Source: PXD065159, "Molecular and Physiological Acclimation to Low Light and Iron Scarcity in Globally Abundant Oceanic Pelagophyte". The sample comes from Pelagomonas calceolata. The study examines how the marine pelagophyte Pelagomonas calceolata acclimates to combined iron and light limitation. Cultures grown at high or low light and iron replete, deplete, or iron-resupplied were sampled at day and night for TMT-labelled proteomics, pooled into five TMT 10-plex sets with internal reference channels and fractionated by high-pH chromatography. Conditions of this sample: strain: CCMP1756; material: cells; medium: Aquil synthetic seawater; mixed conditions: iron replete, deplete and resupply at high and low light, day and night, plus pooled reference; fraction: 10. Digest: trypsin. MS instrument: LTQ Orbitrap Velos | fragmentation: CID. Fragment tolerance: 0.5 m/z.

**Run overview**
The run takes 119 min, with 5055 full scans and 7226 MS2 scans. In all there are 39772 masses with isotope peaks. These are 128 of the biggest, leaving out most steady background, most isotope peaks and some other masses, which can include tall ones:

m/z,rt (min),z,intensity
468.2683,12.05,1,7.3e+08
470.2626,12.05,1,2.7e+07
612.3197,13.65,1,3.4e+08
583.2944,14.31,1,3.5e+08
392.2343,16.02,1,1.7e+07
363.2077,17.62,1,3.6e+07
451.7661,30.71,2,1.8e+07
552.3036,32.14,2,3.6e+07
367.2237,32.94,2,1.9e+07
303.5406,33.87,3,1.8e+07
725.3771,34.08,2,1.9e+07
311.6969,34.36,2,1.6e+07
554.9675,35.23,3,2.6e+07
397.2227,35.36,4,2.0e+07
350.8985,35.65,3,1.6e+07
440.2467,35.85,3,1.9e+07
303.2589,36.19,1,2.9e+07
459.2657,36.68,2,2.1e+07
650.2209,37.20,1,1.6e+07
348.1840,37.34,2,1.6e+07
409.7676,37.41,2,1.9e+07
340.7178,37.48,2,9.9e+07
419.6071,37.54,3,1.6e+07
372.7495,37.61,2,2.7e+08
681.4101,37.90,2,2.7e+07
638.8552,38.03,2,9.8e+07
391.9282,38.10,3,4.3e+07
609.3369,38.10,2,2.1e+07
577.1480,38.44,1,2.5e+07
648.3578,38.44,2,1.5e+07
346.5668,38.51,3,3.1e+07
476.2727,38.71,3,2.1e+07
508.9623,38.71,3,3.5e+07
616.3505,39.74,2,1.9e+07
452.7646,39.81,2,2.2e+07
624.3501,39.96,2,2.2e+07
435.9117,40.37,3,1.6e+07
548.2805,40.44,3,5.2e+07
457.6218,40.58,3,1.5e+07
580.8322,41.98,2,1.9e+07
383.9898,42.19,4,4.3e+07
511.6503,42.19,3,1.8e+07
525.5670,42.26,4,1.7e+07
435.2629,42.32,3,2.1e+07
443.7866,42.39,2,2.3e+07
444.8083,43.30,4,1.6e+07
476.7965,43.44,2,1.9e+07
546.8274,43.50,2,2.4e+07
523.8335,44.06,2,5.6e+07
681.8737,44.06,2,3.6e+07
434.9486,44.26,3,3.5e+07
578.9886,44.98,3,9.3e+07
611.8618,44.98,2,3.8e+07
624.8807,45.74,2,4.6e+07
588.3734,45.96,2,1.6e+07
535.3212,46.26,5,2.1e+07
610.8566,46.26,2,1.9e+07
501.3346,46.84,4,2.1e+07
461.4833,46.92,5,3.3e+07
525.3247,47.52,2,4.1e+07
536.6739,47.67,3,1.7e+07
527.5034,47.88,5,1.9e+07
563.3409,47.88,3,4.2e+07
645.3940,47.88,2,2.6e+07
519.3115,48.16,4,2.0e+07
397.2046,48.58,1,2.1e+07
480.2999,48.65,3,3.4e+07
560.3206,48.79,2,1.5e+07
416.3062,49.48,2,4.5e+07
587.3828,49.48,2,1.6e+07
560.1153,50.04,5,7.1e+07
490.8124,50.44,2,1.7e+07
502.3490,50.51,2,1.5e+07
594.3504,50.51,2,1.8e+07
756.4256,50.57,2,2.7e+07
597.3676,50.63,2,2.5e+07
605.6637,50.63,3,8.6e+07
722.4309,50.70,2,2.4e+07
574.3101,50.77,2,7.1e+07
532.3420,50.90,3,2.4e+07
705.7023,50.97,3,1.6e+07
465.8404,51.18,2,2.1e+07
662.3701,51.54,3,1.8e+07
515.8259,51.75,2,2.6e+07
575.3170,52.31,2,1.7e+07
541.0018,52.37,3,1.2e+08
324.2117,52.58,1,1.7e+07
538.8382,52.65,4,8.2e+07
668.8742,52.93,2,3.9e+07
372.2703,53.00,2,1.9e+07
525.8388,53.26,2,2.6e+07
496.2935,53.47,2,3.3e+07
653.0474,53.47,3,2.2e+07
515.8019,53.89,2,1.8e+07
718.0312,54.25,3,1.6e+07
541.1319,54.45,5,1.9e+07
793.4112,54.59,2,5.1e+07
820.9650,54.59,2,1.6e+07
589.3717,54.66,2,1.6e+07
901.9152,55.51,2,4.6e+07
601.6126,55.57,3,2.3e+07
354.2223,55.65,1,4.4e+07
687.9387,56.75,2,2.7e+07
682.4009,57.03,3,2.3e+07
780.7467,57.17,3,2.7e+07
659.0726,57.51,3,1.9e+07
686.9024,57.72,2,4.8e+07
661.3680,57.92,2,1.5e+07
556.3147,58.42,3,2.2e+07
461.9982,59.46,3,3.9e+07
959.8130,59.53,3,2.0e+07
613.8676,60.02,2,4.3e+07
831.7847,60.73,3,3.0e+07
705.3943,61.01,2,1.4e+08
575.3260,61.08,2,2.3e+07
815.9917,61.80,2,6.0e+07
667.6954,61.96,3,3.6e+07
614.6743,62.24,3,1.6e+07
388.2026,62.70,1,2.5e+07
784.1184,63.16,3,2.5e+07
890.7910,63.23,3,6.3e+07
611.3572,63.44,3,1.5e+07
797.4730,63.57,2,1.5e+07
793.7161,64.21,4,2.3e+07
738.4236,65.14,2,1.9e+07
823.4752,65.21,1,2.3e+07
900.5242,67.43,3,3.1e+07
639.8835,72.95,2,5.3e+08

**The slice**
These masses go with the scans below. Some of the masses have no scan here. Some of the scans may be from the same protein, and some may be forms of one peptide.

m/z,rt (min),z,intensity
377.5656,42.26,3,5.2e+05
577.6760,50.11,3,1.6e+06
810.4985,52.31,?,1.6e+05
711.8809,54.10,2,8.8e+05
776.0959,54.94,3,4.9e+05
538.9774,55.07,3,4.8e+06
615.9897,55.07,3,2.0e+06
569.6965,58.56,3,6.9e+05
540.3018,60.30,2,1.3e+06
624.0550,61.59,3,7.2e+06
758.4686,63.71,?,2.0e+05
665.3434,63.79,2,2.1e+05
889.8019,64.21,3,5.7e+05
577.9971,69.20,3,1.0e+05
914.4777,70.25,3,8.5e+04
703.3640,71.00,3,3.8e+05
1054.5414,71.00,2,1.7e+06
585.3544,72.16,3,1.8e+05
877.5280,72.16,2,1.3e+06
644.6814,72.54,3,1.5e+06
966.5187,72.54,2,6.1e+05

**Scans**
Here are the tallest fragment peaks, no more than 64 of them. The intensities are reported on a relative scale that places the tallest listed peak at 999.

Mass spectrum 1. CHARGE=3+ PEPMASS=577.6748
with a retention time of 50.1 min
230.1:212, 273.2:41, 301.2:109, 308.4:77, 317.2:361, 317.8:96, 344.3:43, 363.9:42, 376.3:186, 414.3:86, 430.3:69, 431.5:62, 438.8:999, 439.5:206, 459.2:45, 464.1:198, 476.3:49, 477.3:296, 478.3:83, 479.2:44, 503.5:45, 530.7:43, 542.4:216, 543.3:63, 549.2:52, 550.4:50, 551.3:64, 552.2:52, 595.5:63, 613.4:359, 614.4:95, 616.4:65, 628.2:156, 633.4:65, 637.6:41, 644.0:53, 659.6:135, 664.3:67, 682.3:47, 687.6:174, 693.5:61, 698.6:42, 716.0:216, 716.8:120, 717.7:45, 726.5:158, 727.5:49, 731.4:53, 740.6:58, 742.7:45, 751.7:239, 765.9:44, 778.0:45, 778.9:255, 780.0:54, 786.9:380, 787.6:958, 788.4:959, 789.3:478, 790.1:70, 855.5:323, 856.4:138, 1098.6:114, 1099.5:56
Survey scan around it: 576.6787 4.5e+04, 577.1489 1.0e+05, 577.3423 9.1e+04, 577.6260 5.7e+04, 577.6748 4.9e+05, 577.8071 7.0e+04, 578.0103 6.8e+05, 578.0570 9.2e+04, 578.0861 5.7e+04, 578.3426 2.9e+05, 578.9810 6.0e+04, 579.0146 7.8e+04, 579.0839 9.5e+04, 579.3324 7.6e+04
Annotation: 273.2 -> a1, 301.2 -> b1, 317.2 -> y3 2+, 376.3 -> y1, 414.3 -> b2, 438.8 -> y6 2+, 459.2 -> y2-H2O, 464.1 -> b7 2+, 477.3 -> y2, 478.3 -> y2 M+1, 503.5 -> y7 2+, 542.4 -> b3, 543.3 -> b3 M+1, 613.4 -> b4, 614.4 -> b4 M+1, 616.4 -> y3-NH3, 628.2 -> b10 2+, 633.4 -> y3, 659.6 -> y10 2+, 716.0 -> y11 2+, 726.5 -> b5, 727.5 -> b5 M+1, 731.4 -> y4-NH3, 855.5 -> b6, 856.4 -> b6 M+1, 1098.6 -> b9, 1099.5 -> b9 M+1
Potential peptides:
1. [TMT6plex]-ALQALEAGDRTK[TMT6plex], high
Protein: Delta-1-pyrroline-5-carboxylate synthase (PECAL_4P00880, A0A8J2SHU9)

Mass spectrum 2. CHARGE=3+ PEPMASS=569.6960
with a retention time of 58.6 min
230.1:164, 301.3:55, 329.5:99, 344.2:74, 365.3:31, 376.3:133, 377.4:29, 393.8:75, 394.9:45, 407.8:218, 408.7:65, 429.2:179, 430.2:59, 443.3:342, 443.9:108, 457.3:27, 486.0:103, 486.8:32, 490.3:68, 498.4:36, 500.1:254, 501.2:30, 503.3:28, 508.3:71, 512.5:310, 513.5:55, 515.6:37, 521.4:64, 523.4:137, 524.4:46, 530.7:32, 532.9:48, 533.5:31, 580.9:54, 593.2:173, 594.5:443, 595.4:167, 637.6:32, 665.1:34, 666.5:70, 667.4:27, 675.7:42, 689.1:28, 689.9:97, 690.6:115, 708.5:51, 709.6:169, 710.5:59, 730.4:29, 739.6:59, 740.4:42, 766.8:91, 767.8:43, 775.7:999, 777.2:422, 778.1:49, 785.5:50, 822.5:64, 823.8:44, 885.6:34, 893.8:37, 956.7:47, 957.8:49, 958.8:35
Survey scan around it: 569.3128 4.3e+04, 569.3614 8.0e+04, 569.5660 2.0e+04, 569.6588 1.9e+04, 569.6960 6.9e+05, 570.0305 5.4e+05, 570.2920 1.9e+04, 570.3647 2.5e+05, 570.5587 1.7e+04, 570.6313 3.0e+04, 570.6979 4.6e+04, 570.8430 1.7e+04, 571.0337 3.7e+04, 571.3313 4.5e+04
Annotation: 376.3 -> y1, 377.4 -> y1 M+1, 407.8 -> b3 2+, 443.3 -> b4 2+, 500.1 -> b5 2+, 523.4 -> y2, 524.4 -> y2 M+1, 593.2 -> b7 2+, 594.5 -> y3, 595.4 -> y3 M+1, 666.5 -> b8 2+, 689.9 -> y8 2+, 709.6 -> y4, 710.5 -> y4 M+1, 822.5 -> y5, 885.6 -> b4
Potential peptides:
1. [TMT6plex]-VK[TMT6plex]QALDAFK[TMT6plex], high
Protein: EF-hand domain-containing protein (PECAL_2P21010, A0A8J2X090)

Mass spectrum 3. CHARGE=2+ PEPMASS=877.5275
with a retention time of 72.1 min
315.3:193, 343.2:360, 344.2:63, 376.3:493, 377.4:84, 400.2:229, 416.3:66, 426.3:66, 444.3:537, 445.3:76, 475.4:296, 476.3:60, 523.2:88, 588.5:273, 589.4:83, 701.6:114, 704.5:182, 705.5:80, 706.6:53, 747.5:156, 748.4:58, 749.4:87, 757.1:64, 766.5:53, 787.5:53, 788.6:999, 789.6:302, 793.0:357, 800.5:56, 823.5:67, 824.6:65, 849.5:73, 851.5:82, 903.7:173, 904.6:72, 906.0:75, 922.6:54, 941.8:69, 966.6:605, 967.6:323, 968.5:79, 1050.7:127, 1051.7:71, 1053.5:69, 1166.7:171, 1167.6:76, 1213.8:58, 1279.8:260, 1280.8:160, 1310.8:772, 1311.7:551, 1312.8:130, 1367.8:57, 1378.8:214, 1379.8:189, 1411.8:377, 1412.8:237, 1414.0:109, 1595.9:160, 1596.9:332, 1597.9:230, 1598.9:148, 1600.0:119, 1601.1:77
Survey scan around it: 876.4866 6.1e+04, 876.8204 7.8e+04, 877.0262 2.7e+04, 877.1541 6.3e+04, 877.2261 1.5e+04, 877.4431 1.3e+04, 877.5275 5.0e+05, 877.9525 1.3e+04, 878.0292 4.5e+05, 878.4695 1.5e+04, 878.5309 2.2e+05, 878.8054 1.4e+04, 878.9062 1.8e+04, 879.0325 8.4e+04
Annotation: 315.3 -> a1, 343.2 -> b1, 376.3 -> y1, 377.4 -> y1 M+1, 416.3 -> a2, 426.3 -> b2-H2O, 444.3 -> b2, 445.3 -> b2 M+1, 475.4 -> y2, 476.3 -> y2 M+1, 588.5 -> y3, 589.4 -> y3 M+1, 701.6 -> y4, 704.5 -> b4, 705.5 -> b4 M+1, 788.6 -> y5, 789.6 -> y5 M+1, 823.5 -> a5, 851.5 -> b5, 903.7 -> y6, 904.6 -> y6 M+1, 966.6 -> b6, 967.6 -> b6 M+1, 1050.7 -> y7, 1051.7 -> y7 M+1, 1053.5 -> b7, 1166.7 -> b8, 1167.6 -> b8 M+1, 1213.8 -> y8, 1279.8 -> b9, 1280.8 -> b9 M+1, 1310.8 -> y9, 1311.7 -> y9 M+1, 1378.8 -> b10, 1379.8 -> b10 M+1, 1411.8 -> y10, 1412.8 -> y10 M+1
Potential peptides:
1. [TMT6plex]-ITPYFDSLLVK[TMT6plex], high
Protein: Pyruvate carboxylase (PCAL00307_LOCUS7066, A0A7S3ZRU9)

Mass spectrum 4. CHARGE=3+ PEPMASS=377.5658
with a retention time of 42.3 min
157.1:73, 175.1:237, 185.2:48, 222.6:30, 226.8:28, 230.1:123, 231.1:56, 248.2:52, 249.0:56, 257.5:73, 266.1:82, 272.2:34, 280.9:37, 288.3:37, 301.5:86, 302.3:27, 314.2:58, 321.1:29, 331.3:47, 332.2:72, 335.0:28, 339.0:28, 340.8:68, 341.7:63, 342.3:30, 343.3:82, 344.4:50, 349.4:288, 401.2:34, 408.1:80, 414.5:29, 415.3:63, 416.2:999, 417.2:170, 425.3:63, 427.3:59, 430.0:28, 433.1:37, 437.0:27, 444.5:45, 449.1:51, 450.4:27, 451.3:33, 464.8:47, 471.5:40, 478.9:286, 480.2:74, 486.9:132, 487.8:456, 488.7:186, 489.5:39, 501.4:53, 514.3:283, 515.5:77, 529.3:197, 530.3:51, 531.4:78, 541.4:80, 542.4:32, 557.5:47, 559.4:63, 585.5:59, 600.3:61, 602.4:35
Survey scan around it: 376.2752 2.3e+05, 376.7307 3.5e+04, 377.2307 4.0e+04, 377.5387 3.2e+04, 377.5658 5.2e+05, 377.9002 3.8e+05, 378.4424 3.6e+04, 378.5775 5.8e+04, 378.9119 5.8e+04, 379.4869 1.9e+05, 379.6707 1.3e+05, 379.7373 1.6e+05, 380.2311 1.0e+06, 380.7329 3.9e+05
Annotation: 175.1 -> y1, 266.1 -> y4 2+, 331.3 -> y2, 349.4 -> y6-H2O 2+, 416.2 -> b2, 417.2 -> b2 M+1, 478.9 -> b7 2+, 514.3 -> y4-NH3, 515.5 -> y4-NH3 M+1, 529.3 -> b3, 530.3 -> b3 M+1, 531.4 -> y4, 600.3 -> b4, 602.4 -> y5
Potential peptides:
1. [TMT6plex]-ADLASLRR, medium
2. [TMT6plex]-ADLASIRR, very low
Mass alone cannot separate the I and L versions.
Protein: Uncharacterized protein (PCAL00307_LOCUS2685, A0A7S4E374)

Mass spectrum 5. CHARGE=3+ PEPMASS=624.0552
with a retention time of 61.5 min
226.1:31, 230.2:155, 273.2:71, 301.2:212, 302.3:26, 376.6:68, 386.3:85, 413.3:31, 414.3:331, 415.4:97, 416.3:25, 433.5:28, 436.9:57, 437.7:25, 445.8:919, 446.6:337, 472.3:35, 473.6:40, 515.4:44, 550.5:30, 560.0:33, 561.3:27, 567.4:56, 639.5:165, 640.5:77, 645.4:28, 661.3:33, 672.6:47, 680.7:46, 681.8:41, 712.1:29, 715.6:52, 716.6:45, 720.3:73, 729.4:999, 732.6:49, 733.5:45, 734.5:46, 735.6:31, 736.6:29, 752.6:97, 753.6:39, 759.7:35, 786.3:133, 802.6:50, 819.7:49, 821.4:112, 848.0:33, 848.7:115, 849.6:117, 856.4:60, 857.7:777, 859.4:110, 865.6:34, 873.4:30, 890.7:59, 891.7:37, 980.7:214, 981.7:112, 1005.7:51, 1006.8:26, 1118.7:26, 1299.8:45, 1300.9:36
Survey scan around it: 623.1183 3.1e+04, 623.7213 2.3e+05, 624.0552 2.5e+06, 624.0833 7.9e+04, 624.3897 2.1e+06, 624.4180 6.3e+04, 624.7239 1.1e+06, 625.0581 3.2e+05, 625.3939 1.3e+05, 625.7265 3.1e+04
Annotation: 273.2 -> a1, 301.2 -> b1, 386.3 -> a2, 414.3 -> b2, 415.4 -> b2 M+1, 433.5 -> b6 2+, 445.8 -> y6 2+, 515.4 -> y2-NH3, 560.0 -> y8 2+, 639.5 -> b4, 640.5 -> b4 M+1, 680.7 -> y10 2+, 715.6 -> y4-NH3, 729.4 -> y11 2+, 732.6 -> y4, 734.5 -> b5-H2O, 752.6 -> b5, 753.6 -> b5 M+1, 802.6 -> y5-NH3, 819.7 -> y5, 848.7 -> b12 2+ or b6-NH3, 865.6 -> b6, 890.7 -> y6, 891.7 -> y6 M+1, 980.7 -> b7, 981.7 -> b7 M+1, 1005.7 -> y7, 1006.8 -> y7 M+1, 1118.7 -> y8
Potential peptides:
1. [TMT6plex]-AIPQLLDASSLK[TMT6plex]R, high
Protein: 3-isopropylmalate dehydrogenase (PECAL_3P09430, A0A8J2SN30)

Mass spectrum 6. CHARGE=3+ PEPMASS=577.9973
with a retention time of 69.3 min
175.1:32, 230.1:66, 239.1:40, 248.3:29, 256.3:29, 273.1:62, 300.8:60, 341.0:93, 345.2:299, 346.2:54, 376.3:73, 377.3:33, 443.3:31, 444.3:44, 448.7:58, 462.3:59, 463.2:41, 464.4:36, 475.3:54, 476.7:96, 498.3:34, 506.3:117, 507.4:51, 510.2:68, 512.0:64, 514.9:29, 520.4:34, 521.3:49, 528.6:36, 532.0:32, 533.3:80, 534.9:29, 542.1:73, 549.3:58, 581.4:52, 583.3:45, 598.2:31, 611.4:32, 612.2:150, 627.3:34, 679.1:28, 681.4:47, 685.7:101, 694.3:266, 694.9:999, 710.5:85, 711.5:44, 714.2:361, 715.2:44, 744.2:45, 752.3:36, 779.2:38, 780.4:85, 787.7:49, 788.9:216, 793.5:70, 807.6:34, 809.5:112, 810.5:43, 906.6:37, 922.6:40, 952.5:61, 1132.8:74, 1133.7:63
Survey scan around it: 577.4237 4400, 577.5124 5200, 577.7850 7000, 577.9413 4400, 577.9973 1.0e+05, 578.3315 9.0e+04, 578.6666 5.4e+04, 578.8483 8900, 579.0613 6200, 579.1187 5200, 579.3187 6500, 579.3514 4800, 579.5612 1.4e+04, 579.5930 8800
Annotation: 300.8 -> b3 2+, 345.2 -> b1, 444.3 -> b2, 512.0 -> b7 2+, 581.4 -> y5, 612.2 -> b9 2+, 685.7 -> b10 2+ or y12-H2O 2+, 694.3 -> y12 2+, 710.5 -> y6, 711.5 -> y6 M+1, 714.2 -> b11 2+, 809.5 -> y7, 906.6 -> b6-NH3, 922.6 -> y8, 1132.8 -> y10, 1133.7 -> y10 M+1
Potential peptides:
1. [TMT6plex]-DVRPLLVEAFGMR, high
Protein: FCP1 homology domain-containing protein (PCAL00307_LOCUS13151, A0A7S3ZY82)

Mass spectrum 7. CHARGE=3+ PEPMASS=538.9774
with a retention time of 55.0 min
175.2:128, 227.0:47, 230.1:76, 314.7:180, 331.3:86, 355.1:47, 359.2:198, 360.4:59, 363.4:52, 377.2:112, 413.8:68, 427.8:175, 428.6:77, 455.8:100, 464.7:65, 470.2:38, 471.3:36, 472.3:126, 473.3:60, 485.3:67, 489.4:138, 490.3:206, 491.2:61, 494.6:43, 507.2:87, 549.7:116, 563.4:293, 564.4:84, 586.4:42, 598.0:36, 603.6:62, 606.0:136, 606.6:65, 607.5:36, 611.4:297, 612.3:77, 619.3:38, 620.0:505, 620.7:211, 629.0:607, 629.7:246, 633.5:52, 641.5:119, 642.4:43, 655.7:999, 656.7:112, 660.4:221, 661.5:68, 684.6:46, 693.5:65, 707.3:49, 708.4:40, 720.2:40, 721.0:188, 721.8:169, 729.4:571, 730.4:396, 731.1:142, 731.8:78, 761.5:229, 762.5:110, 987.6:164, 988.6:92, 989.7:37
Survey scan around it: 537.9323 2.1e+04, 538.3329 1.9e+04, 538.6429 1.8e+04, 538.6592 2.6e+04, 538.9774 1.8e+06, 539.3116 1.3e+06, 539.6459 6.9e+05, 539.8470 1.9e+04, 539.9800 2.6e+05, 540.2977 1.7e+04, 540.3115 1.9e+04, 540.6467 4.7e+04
Annotation: 175.2 -> y1, 314.7 -> b3 2+, 359.2 -> b1, 360.4 -> b1 M+1, 363.4 -> b4 2+, 377.2 -> y3, 427.8 -> b5 2+, 472.3 -> b2, 485.3 -> y9-H2O 2+, 490.3 -> y4, 491.2 -> y4 M+1, 507.2 -> b7 2+, 563.4 -> b8 2+ or y10-H2O 2+, 586.4 -> y5-NH3, 620.0 -> b9 2+, 629.0 -> y11 2+, 655.7 -> b10 2+, 660.4 -> y6, 661.5 -> y6 M+1, 721.0 -> b11 2+, 761.5 -> y7, 762.5 -> y7 M+1, 987.6 -> y9, 988.6 -> y9 M+1
Potential peptides:
1. [TMT6plex]-ELRPETGLLAMR, high
Protein: 3-isopropylmalate dehydrogenase (PECAL_3P09430, A0A8J2SN30)

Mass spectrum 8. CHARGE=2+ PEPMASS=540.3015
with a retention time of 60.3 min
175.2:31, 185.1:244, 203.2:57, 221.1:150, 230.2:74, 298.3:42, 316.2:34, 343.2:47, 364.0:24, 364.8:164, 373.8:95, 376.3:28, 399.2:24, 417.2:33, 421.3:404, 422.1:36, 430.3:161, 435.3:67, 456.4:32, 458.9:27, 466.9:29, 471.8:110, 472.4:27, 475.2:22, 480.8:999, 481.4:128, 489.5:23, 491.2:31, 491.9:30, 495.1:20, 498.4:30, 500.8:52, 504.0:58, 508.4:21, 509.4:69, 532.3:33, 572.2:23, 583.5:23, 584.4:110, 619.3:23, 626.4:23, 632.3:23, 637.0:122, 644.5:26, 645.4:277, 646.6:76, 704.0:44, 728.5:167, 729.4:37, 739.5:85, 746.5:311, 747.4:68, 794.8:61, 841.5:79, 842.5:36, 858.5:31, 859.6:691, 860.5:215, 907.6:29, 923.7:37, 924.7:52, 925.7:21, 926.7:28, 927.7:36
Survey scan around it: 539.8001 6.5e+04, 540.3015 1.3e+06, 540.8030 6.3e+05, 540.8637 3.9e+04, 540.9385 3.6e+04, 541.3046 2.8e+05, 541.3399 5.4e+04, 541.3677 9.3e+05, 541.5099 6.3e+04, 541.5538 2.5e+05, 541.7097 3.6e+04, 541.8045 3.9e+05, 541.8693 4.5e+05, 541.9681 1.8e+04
Annotation: nothing assigned
Potential peptides: unknown

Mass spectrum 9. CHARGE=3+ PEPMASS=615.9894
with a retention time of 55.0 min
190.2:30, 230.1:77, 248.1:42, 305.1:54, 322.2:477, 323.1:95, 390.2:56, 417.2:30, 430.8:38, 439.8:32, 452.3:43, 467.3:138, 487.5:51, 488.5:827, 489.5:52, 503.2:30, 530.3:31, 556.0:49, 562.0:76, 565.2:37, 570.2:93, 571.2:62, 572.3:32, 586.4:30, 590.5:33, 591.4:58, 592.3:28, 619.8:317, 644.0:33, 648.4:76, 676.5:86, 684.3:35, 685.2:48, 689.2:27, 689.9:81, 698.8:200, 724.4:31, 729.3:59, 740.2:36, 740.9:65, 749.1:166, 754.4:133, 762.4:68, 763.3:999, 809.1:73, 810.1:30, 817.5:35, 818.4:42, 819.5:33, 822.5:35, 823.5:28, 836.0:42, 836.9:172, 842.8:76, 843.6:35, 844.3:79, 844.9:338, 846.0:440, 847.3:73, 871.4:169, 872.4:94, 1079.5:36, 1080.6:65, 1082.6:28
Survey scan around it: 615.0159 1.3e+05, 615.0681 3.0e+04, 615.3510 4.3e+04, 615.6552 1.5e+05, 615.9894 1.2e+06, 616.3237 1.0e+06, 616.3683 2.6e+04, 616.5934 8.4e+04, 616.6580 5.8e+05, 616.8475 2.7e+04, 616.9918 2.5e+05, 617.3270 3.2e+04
Annotation: 322.2 -> y2, 390.2 -> b1, 488.5 -> b4 2+, 503.2 -> b2, 562.0 -> b5 2+, 619.8 -> b6 2+, 698.8 -> b8 2+, 724.4 -> y6, 763.3 -> b9 2+, 836.9 -> b10 2+, 871.4 -> y7, 872.4 -> y7 M+1
Potential peptides:
1. [TMT6plex]-C[Carbamidomethyl]LK[TMT6plex]DFDGTEFR, fairly high
Protein: Cytosine-specific methyltransferase (PECAL_2P15280, A0A8J2SK52)

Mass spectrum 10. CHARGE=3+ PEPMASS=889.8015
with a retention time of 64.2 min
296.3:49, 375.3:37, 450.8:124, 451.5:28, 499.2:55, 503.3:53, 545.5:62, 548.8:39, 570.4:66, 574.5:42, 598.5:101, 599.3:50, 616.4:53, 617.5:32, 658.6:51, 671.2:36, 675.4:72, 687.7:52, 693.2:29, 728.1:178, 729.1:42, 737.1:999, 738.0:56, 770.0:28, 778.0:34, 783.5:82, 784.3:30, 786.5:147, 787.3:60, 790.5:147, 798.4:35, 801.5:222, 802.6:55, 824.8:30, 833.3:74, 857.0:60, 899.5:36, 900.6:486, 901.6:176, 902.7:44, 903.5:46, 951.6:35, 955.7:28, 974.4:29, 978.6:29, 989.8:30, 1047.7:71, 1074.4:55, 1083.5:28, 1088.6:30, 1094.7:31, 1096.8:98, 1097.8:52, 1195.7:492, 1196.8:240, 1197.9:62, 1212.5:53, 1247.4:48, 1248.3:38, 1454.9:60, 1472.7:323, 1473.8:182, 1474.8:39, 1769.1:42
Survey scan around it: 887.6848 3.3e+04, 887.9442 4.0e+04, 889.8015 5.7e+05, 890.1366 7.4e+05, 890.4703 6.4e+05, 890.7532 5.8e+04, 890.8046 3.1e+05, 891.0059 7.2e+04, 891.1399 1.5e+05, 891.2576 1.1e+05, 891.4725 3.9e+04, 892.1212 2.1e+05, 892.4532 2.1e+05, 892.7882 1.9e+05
Annotation: 375.3 -> y3, 450.8 -> b7 2+, 503.3 -> y4, 545.5 -> b3, 574.5 -> y5, 598.5 -> b4-H2O or b10 2+, 616.4 -> b4, 675.4 -> y6, 728.1 -> y14-H2O 2+, 737.1 -> y14 2+, 783.5 -> b6-H2O, 786.5 -> y15 2+, 790.5 -> y7, 801.5 -> b6, 802.6 -> b6 M+1, 900.6 -> b7, 901.6 -> b7 M+1, 903.5 -> y8, 1047.7 -> b19 2+, 1088.6 -> y10, 1096.8 -> b9, 1097.8 -> b9 M+1, 1195.7 -> b10, 1196.8 -> b10 M+1, 1247.4 -> b23 2+, 1472.7 -> y14, 1473.8 -> y14 M+1
Potential peptides:
1. [TMT6plex]-MAIAANVPVVPGTENALDTAQEAR, high
Protein: Pyruvate carboxylase (PCAL00307_LOCUS7066, A0A7S3ZRU9)

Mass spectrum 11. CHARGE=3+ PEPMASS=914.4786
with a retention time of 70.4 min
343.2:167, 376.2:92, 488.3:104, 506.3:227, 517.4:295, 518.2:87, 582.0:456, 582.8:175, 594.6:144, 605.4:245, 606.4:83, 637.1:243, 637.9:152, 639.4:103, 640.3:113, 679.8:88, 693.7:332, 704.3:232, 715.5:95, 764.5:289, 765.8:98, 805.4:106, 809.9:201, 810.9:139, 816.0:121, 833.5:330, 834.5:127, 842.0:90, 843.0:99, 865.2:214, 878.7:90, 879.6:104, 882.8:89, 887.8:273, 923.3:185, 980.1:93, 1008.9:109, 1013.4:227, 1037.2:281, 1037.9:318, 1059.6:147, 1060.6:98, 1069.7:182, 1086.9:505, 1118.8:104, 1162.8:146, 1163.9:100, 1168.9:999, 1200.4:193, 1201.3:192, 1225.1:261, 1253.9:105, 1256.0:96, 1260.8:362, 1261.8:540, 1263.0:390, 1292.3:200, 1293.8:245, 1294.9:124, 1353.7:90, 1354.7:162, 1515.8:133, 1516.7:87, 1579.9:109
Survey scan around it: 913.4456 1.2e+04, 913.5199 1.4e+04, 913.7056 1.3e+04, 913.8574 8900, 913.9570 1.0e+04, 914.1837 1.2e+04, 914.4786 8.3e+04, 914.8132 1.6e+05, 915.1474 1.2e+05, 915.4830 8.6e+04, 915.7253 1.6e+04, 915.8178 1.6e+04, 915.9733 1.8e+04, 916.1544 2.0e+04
Annotation: 343.2 -> b1, 376.2 -> y1, 488.3 -> b2-H2O, 506.3 -> b2, 517.4 -> y7 2+, 582.0 -> y8 2+, 594.6 -> y3, 605.4 -> b3, 606.4 -> b3 M+1, 639.4 -> y9 2+, 704.3 -> y10 2+, 764.5 -> y5, 833.5 -> b6, 834.5 -> b6 M+1, 842.0 -> y12 2+, 1059.6 -> b8, 1060.6 -> b8 M+1, 1118.8 -> y18 2+, 1162.8 -> y8, 1163.9 -> y8 M+1, 1200.4 -> y19 2+, 1260.8 -> y9-NH3, 1579.9 -> b12
Potential peptides:
1. [TMT6plex]-IYVGGNPEM[Oxidation]EEDELRGLFAK[TMT6plex], high
Protein: Cytosine-specific methyltransferase (PECAL_2P15280, A0A8J2SK52)

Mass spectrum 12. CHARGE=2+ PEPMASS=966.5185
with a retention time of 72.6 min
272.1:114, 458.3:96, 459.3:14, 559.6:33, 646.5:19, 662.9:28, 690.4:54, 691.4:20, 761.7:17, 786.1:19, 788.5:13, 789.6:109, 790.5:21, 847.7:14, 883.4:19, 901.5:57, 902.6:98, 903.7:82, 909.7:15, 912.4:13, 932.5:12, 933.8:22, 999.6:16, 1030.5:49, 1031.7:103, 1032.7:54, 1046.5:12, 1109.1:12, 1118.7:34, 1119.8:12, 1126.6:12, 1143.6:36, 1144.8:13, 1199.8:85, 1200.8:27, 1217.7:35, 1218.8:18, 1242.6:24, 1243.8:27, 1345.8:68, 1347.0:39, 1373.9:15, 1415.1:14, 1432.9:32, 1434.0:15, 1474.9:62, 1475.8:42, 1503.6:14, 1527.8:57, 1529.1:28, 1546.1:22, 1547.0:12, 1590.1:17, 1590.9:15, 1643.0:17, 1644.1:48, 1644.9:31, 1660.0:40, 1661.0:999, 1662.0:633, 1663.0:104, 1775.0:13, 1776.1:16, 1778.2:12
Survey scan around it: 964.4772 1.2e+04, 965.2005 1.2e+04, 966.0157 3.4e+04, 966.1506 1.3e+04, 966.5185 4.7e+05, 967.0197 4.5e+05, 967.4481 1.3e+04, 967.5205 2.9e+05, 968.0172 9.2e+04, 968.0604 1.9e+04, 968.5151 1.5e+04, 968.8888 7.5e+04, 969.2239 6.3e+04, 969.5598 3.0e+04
Annotation: 272.1 -> y2, 458.3 -> b2, 459.3 -> b2 M+1, 559.6 -> b3, 690.4 -> b4, 691.4 -> b4 M+1, 789.6 -> b5, 790.5 -> b5 M+1, 901.5 -> y8, 902.6 -> b6, 1030.5 -> y9, 1031.7 -> b7, 1032.7 -> b7 M+1, 1118.7 -> b8, 1119.8 -> b8 M+1, 1143.6 -> y10, 1144.8 -> y10 M+1, 1199.8 -> b9-H2O, 1200.8 -> b9-H2O M+1, 1217.7 -> b9, 1218.8 -> b9 M+1, 1242.6 -> y11, 1345.8 -> b10, 1347.0 -> b10 M+1, 1432.9 -> b11, 1434.0 -> b11 M+1, 1474.9 -> y13, 1475.8 -> y13 M+1, 1527.8 -> b12-H2O, 1546.1 -> b12, 1547.0 -> b12 M+1, 1661.0 -> b13, 1662.0 -> b13 M+1
Potential peptides:
1. [TMT6plex]-LDTMVLESVQSIDPR, high
Protein: Tyrosinase copper-binding domain-containing protein (PECAL_1P33870, A0A8J2SFI9)

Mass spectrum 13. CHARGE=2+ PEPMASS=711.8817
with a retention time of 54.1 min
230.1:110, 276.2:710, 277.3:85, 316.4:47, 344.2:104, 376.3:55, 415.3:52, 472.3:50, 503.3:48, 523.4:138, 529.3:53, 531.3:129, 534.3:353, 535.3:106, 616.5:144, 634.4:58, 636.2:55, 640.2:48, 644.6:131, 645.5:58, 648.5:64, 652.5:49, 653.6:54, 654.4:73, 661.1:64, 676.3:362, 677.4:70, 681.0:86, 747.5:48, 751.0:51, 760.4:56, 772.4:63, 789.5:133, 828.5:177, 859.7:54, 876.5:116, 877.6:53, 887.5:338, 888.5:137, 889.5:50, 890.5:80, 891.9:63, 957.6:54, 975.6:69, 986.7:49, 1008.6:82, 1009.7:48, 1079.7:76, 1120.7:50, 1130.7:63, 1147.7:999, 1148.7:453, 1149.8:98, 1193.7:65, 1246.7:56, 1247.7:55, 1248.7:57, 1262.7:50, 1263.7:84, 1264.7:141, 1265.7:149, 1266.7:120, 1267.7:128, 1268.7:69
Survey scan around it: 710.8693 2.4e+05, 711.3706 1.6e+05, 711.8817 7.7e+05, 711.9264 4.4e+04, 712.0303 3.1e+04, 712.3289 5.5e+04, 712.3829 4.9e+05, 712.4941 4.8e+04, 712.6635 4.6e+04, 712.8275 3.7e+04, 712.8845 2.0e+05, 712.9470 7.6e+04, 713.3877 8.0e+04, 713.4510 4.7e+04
Annotation: 276.2 -> y2, 344.2 -> b1, 415.3 -> b2, 472.3 -> b3, 531.3 -> y11-H2O 2+, 634.4 -> y6, 648.5 -> a5, 676.3 -> b5, 677.4 -> b5 M+1, 747.5 -> y7, 772.4 -> b6-NH3, 789.5 -> b6, 876.5 -> b7, 877.6 -> b7 M+1, 957.6 -> b8-H2O, 975.6 -> b8, 1008.6 -> y10, 1009.7 -> y10 M+1, 1079.7 -> y11, 1130.7 -> b10-NH3, 1147.7 -> b10, 1148.7 -> b10 M+1, 1248.7 -> b11
Potential peptides:
1. [TMT6plex]-NAGGFLSVGDTR, high
Protein: Rhodanese domain-containing protein (PCAL00307_LOCUS15045, A0A7S3ZZY4)

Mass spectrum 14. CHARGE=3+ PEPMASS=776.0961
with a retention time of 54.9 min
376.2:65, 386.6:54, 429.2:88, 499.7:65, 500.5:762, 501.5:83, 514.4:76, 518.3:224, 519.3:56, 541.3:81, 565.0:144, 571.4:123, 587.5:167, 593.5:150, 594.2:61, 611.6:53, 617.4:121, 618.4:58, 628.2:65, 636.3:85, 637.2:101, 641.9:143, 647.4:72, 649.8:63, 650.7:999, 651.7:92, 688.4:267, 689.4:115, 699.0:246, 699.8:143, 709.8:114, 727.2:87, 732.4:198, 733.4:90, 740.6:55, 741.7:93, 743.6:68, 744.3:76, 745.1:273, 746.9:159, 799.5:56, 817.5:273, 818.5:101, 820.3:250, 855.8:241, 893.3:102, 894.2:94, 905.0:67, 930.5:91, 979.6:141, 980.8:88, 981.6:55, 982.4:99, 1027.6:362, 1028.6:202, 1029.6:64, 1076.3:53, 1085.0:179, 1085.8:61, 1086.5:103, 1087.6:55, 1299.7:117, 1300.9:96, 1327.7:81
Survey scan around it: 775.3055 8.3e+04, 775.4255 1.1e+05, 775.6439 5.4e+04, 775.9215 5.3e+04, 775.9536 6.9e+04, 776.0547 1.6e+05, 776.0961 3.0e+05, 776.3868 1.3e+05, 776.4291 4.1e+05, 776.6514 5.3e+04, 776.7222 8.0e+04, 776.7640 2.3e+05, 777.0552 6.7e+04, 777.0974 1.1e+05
Annotation: 500.5 -> b5 2+, 514.4 -> y10 2+, 518.3 -> y5, 519.3 -> y5 M+1, 565.0 -> b6 2+, 571.4 -> y11 2+, 587.5 -> b1, 593.5 -> b7 2+, 617.4 -> y6, 618.4 -> y6 M+1, 650.7 -> b8 2+, 688.4 -> y7, 689.4 -> y7 M+1, 699.0 -> b9 2+, 743.6 -> a3, 799.5 -> y8-H2O, 817.5 -> y8, 818.5 -> y8 M+1, 820.3 -> b11 2+, 855.8 -> b12 2+, 905.0 -> b13 2+, 930.5 -> y9, 1027.6 -> y10, 1028.6 -> y10 M+1, 1299.7 -> b8, 1300.9 -> b8 M+1, 1327.7 -> y13
Potential peptides:
1. [TMT6plex]-K[TMT6plex]PSLDEGNPLEAVGQSAR, high
Protein: Delta-1-pyrroline-5-carboxylate synthase (PECAL_4P00880, A0A8J2SHU9)

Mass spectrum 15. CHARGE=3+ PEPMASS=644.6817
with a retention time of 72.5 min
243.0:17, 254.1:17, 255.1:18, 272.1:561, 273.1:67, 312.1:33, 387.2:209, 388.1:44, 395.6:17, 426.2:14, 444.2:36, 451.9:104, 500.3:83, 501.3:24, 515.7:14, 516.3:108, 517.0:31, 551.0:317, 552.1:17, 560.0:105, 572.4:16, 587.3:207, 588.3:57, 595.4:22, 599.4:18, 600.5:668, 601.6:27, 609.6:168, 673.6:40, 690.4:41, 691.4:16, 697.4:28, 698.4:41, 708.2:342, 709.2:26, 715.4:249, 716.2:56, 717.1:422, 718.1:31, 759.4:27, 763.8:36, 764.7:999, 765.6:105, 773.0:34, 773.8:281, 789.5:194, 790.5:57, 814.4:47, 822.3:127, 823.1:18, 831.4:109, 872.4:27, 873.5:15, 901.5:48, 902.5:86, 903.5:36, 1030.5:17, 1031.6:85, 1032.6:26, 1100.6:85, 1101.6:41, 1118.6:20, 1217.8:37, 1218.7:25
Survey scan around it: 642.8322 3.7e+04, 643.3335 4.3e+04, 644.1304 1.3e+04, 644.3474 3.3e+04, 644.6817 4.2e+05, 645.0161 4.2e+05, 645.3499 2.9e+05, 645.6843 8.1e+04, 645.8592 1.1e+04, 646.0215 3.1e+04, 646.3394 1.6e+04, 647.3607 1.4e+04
Same neutral mass as scan 12, in a different charge state and at about the same time. Shared peaks include that scan's b5, b6, b7, b8, b9, y2, y8 and y9.
Annotation: 272.1 -> y2, 387.2 -> y3, 388.1 -> y3 M+1, 500.3 -> y4, 501.3 -> y4 M+1, 551.0 -> b8-H2O 2+, 560.0 -> b8 2+, 587.3 -> y5, 588.3 -> y5 M+1, 600.5 -> b9-H2O 2+, 609.6 -> b9 2+, 673.6 -> b10 2+, 690.4 -> b4, 691.4 -> b4 M+1, 697.4 -> y6-H2O, 698.4 -> y6-NH3, 708.2 -> b11-H2O 2+, 715.4 -> y6, 716.2 -> y6 M+1, 717.1 -> b11 2+, 764.7 -> b12-H2O 2+, 773.8 -> b12 2+, 789.5 -> b5, 790.5 -> b5 M+1, 814.4 -> y7, 831.4 -> b13 2+, 901.5 -> y8, 902.5 -> b6, 903.5 -> b6 M+1, 1030.5 -> y9, 1031.6 -> b7, 1032.6 -> b7 M+1, 1100.6 -> b8-H2O, 1101.6 -> b8-H2O M+1, 1118.6 -> b8, 1217.8 -> b9, 1218.7 -> b9 M+1
Potential peptides:
1. [TMT6plex]-LDTMVLESVQSIDPR, high
Protein: Tyrosinase copper-binding domain-containing protein (PECAL_1P33870, A0A8J2SFI9)

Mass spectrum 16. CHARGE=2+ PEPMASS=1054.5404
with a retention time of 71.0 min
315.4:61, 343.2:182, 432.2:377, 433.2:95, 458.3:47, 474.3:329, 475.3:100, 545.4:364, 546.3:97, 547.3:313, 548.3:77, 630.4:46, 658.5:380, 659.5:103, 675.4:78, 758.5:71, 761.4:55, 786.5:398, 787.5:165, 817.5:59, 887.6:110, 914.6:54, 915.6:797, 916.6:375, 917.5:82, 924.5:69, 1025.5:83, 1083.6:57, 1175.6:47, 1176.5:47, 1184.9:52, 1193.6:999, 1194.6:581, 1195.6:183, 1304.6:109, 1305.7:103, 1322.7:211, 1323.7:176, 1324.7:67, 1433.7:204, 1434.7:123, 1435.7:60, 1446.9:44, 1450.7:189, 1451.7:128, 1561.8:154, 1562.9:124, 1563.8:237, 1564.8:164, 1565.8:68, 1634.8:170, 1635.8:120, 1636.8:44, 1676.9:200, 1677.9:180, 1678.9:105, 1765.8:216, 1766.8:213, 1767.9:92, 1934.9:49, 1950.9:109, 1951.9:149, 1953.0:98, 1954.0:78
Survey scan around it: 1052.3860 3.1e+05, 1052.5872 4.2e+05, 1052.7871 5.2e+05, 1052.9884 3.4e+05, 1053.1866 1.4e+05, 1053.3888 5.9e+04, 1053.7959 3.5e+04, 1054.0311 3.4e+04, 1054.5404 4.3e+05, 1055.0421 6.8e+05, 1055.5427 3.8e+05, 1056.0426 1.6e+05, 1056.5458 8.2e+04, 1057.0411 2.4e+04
Annotation: 315.4 -> a1, 343.2 -> b1, 432.2 -> y3, 433.2 -> y3 M+1, 474.3 -> b2, 475.3 -> b2 M+1, 545.4 -> b3, 546.3 -> b3 M+1, 547.3 -> y4, 548.3 -> y4 M+1, 630.4 -> a4, 658.5 -> b4, 659.5 -> b4 M+1, 758.5 -> a5, 761.4 -> y6, 786.5 -> b5, 787.5 -> b5 M+1, 887.6 -> a6, 915.6 -> b6, 916.6 -> b6 M+1, 924.5 -> y7, 1025.5 -> y8, 1083.6 -> b8, 1175.6 -> y10-H2O, 1184.9 -> b9, 1193.6 -> y10, 1194.6 -> y10 M+1, 1304.6 -> y11-H2O, 1322.7 -> y11, 1323.7 -> y11 M+1, 1433.7 -> y12-NH3, 1434.7 -> y12-NH3 M+1, 1446.9 -> b11, 1450.7 -> y12, 1451.7 -> y12 M+1, 1561.8 -> b12, 1562.9 -> b12 M+1, 1563.8 -> y13, 1564.8 -> y13 M+1, 1634.8 -> y14, 1635.8 -> y14 M+1, 1676.9 -> b13, 1677.9 -> b13 M+1, 1765.8 -> y15, 1766.8 -> y15 M+1
Potential peptides:
1. [TMT6plex]-IMALQEPATYVDDWAR, high
Protein: Tyrosinase copper-binding domain-containing protein (PECAL_1P33870, A0A8J2SFI9)

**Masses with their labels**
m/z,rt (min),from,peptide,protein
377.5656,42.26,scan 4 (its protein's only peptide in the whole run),[TMT6plex]-ADLASLRR (I or L uncertain),Uncharacterized protein (A0A7S4E374) (rests on one peptide)
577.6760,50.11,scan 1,[TMT6plex]-ALQALEAGDRTK[TMT6plex],Delta-1-pyrroline-5-carboxylate synthase (A0A8J2SHU9)
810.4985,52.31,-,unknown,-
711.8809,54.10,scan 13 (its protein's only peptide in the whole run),[TMT6plex]-NAGGFLSVGDTR,Rhodanese domain-containing protein (A0A7S3ZZY4) (rests on one peptide)
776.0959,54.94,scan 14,[TMT6plex]-K[TMT6plex]PSLDEGNPLEAVGQSAR,Delta-1-pyrroline-5-carboxylate synthase (A0A8J2SHU9)
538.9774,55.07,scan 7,[TMT6plex]-ELRPETGLLAMR,3-isopropylmalate dehydrogenase (A0A8J2SN30)
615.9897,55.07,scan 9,[TMT6plex]-C[Carbamidomethyl]LK[TMT6plex]DFDGTEFR,Cytosine-specific methyltransferase (A0A8J2SK52)
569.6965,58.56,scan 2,[TMT6plex]-VK[TMT6plex]QALDAFK[TMT6plex],EF-hand domain-containing protein (A0A8J2X090)
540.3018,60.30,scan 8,unknown,-
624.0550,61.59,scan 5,[TMT6plex]-AIPQLLDASSLK[TMT6plex]R,3-isopropylmalate dehydrogenase (A0A8J2SN30)
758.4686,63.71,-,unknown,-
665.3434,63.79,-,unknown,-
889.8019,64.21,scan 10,[TMT6plex]-MAIAANVPVVPGTENALDTAQEAR,Pyruvate carboxylase (A0A7S3ZRU9)
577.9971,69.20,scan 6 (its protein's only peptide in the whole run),[TMT6plex]-DVRPLLVEAFGMR,FCP1 homology domain-containing protein (A0A7S3ZY82) (rests on one peptide)
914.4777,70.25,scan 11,[TMT6plex]-IYVGGNPEM[Oxidation]EEDELRGLFAK[TMT6plex],Cytosine-specific methyltransferase (A0A8J2SK52)
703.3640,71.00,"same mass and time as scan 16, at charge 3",[TMT6plex]-IMALQEPATYVDDWAR,Tyrosinase copper-binding domain-containing protein (A0A8J2SFI9)
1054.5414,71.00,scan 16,[TMT6plex]-IMALQEPATYVDDWAR,Tyrosinase copper-binding domain-containing protein (A0A8J2SFI9)
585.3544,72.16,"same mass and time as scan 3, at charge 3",[TMT6plex]-ITPYFDSLLVK[TMT6plex],Pyruvate carboxylase (A0A7S3ZRU9)
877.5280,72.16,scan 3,[TMT6plex]-ITPYFDSLLVK[TMT6plex],Pyruvate carboxylase (A0A7S3ZRU9)
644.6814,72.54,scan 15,[TMT6plex]-LDTMVLESVQSIDPR,Tyrosinase copper-binding domain-containing protein (A0A8J2SFI9)
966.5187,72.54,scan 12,[TMT6plex]-LDTMVLESVQSIDPR,Tyrosinase copper-binding domain-containing protein (A0A8J2SFI9)

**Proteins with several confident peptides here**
- Scans 1 and 14: 2 peptides of Delta-1-pyrroline-5-carboxylate synthase (PECAL_4P00880, A0A8J2SHU9). These scans cover residues 285-302 and 307-318 of its 724 residues.
- Scans 3 and 10: 2 peptides of Pyruvate carboxylase (PCAL00307_LOCUS7066, A0A7S3ZRU9). These scans cover residues 175-198 and 434-444 of its 1219 residues.
- Scans 5 and 7: 2 peptides of 3-isopropylmalate dehydrogenase (PECAL_3P09430, A0A8J2SN30). These scans cover residues 120-131 and 145-157 of its 401 residues.
- Scans 9 and 11: 2 peptides of Cytosine-specific methyltransferase (PECAL_2P15280, A0A8J2SK52). These scans cover residues 16-35 and 176-186 of its 915 residues.
- Scans 12, 15 and 16: 2 peptides of Tyrosinase copper-binding domain-containing protein (PECAL_1P33870, A0A8J2SFI9). These scans cover residues 256-270 and 590-605 of its 794 residues.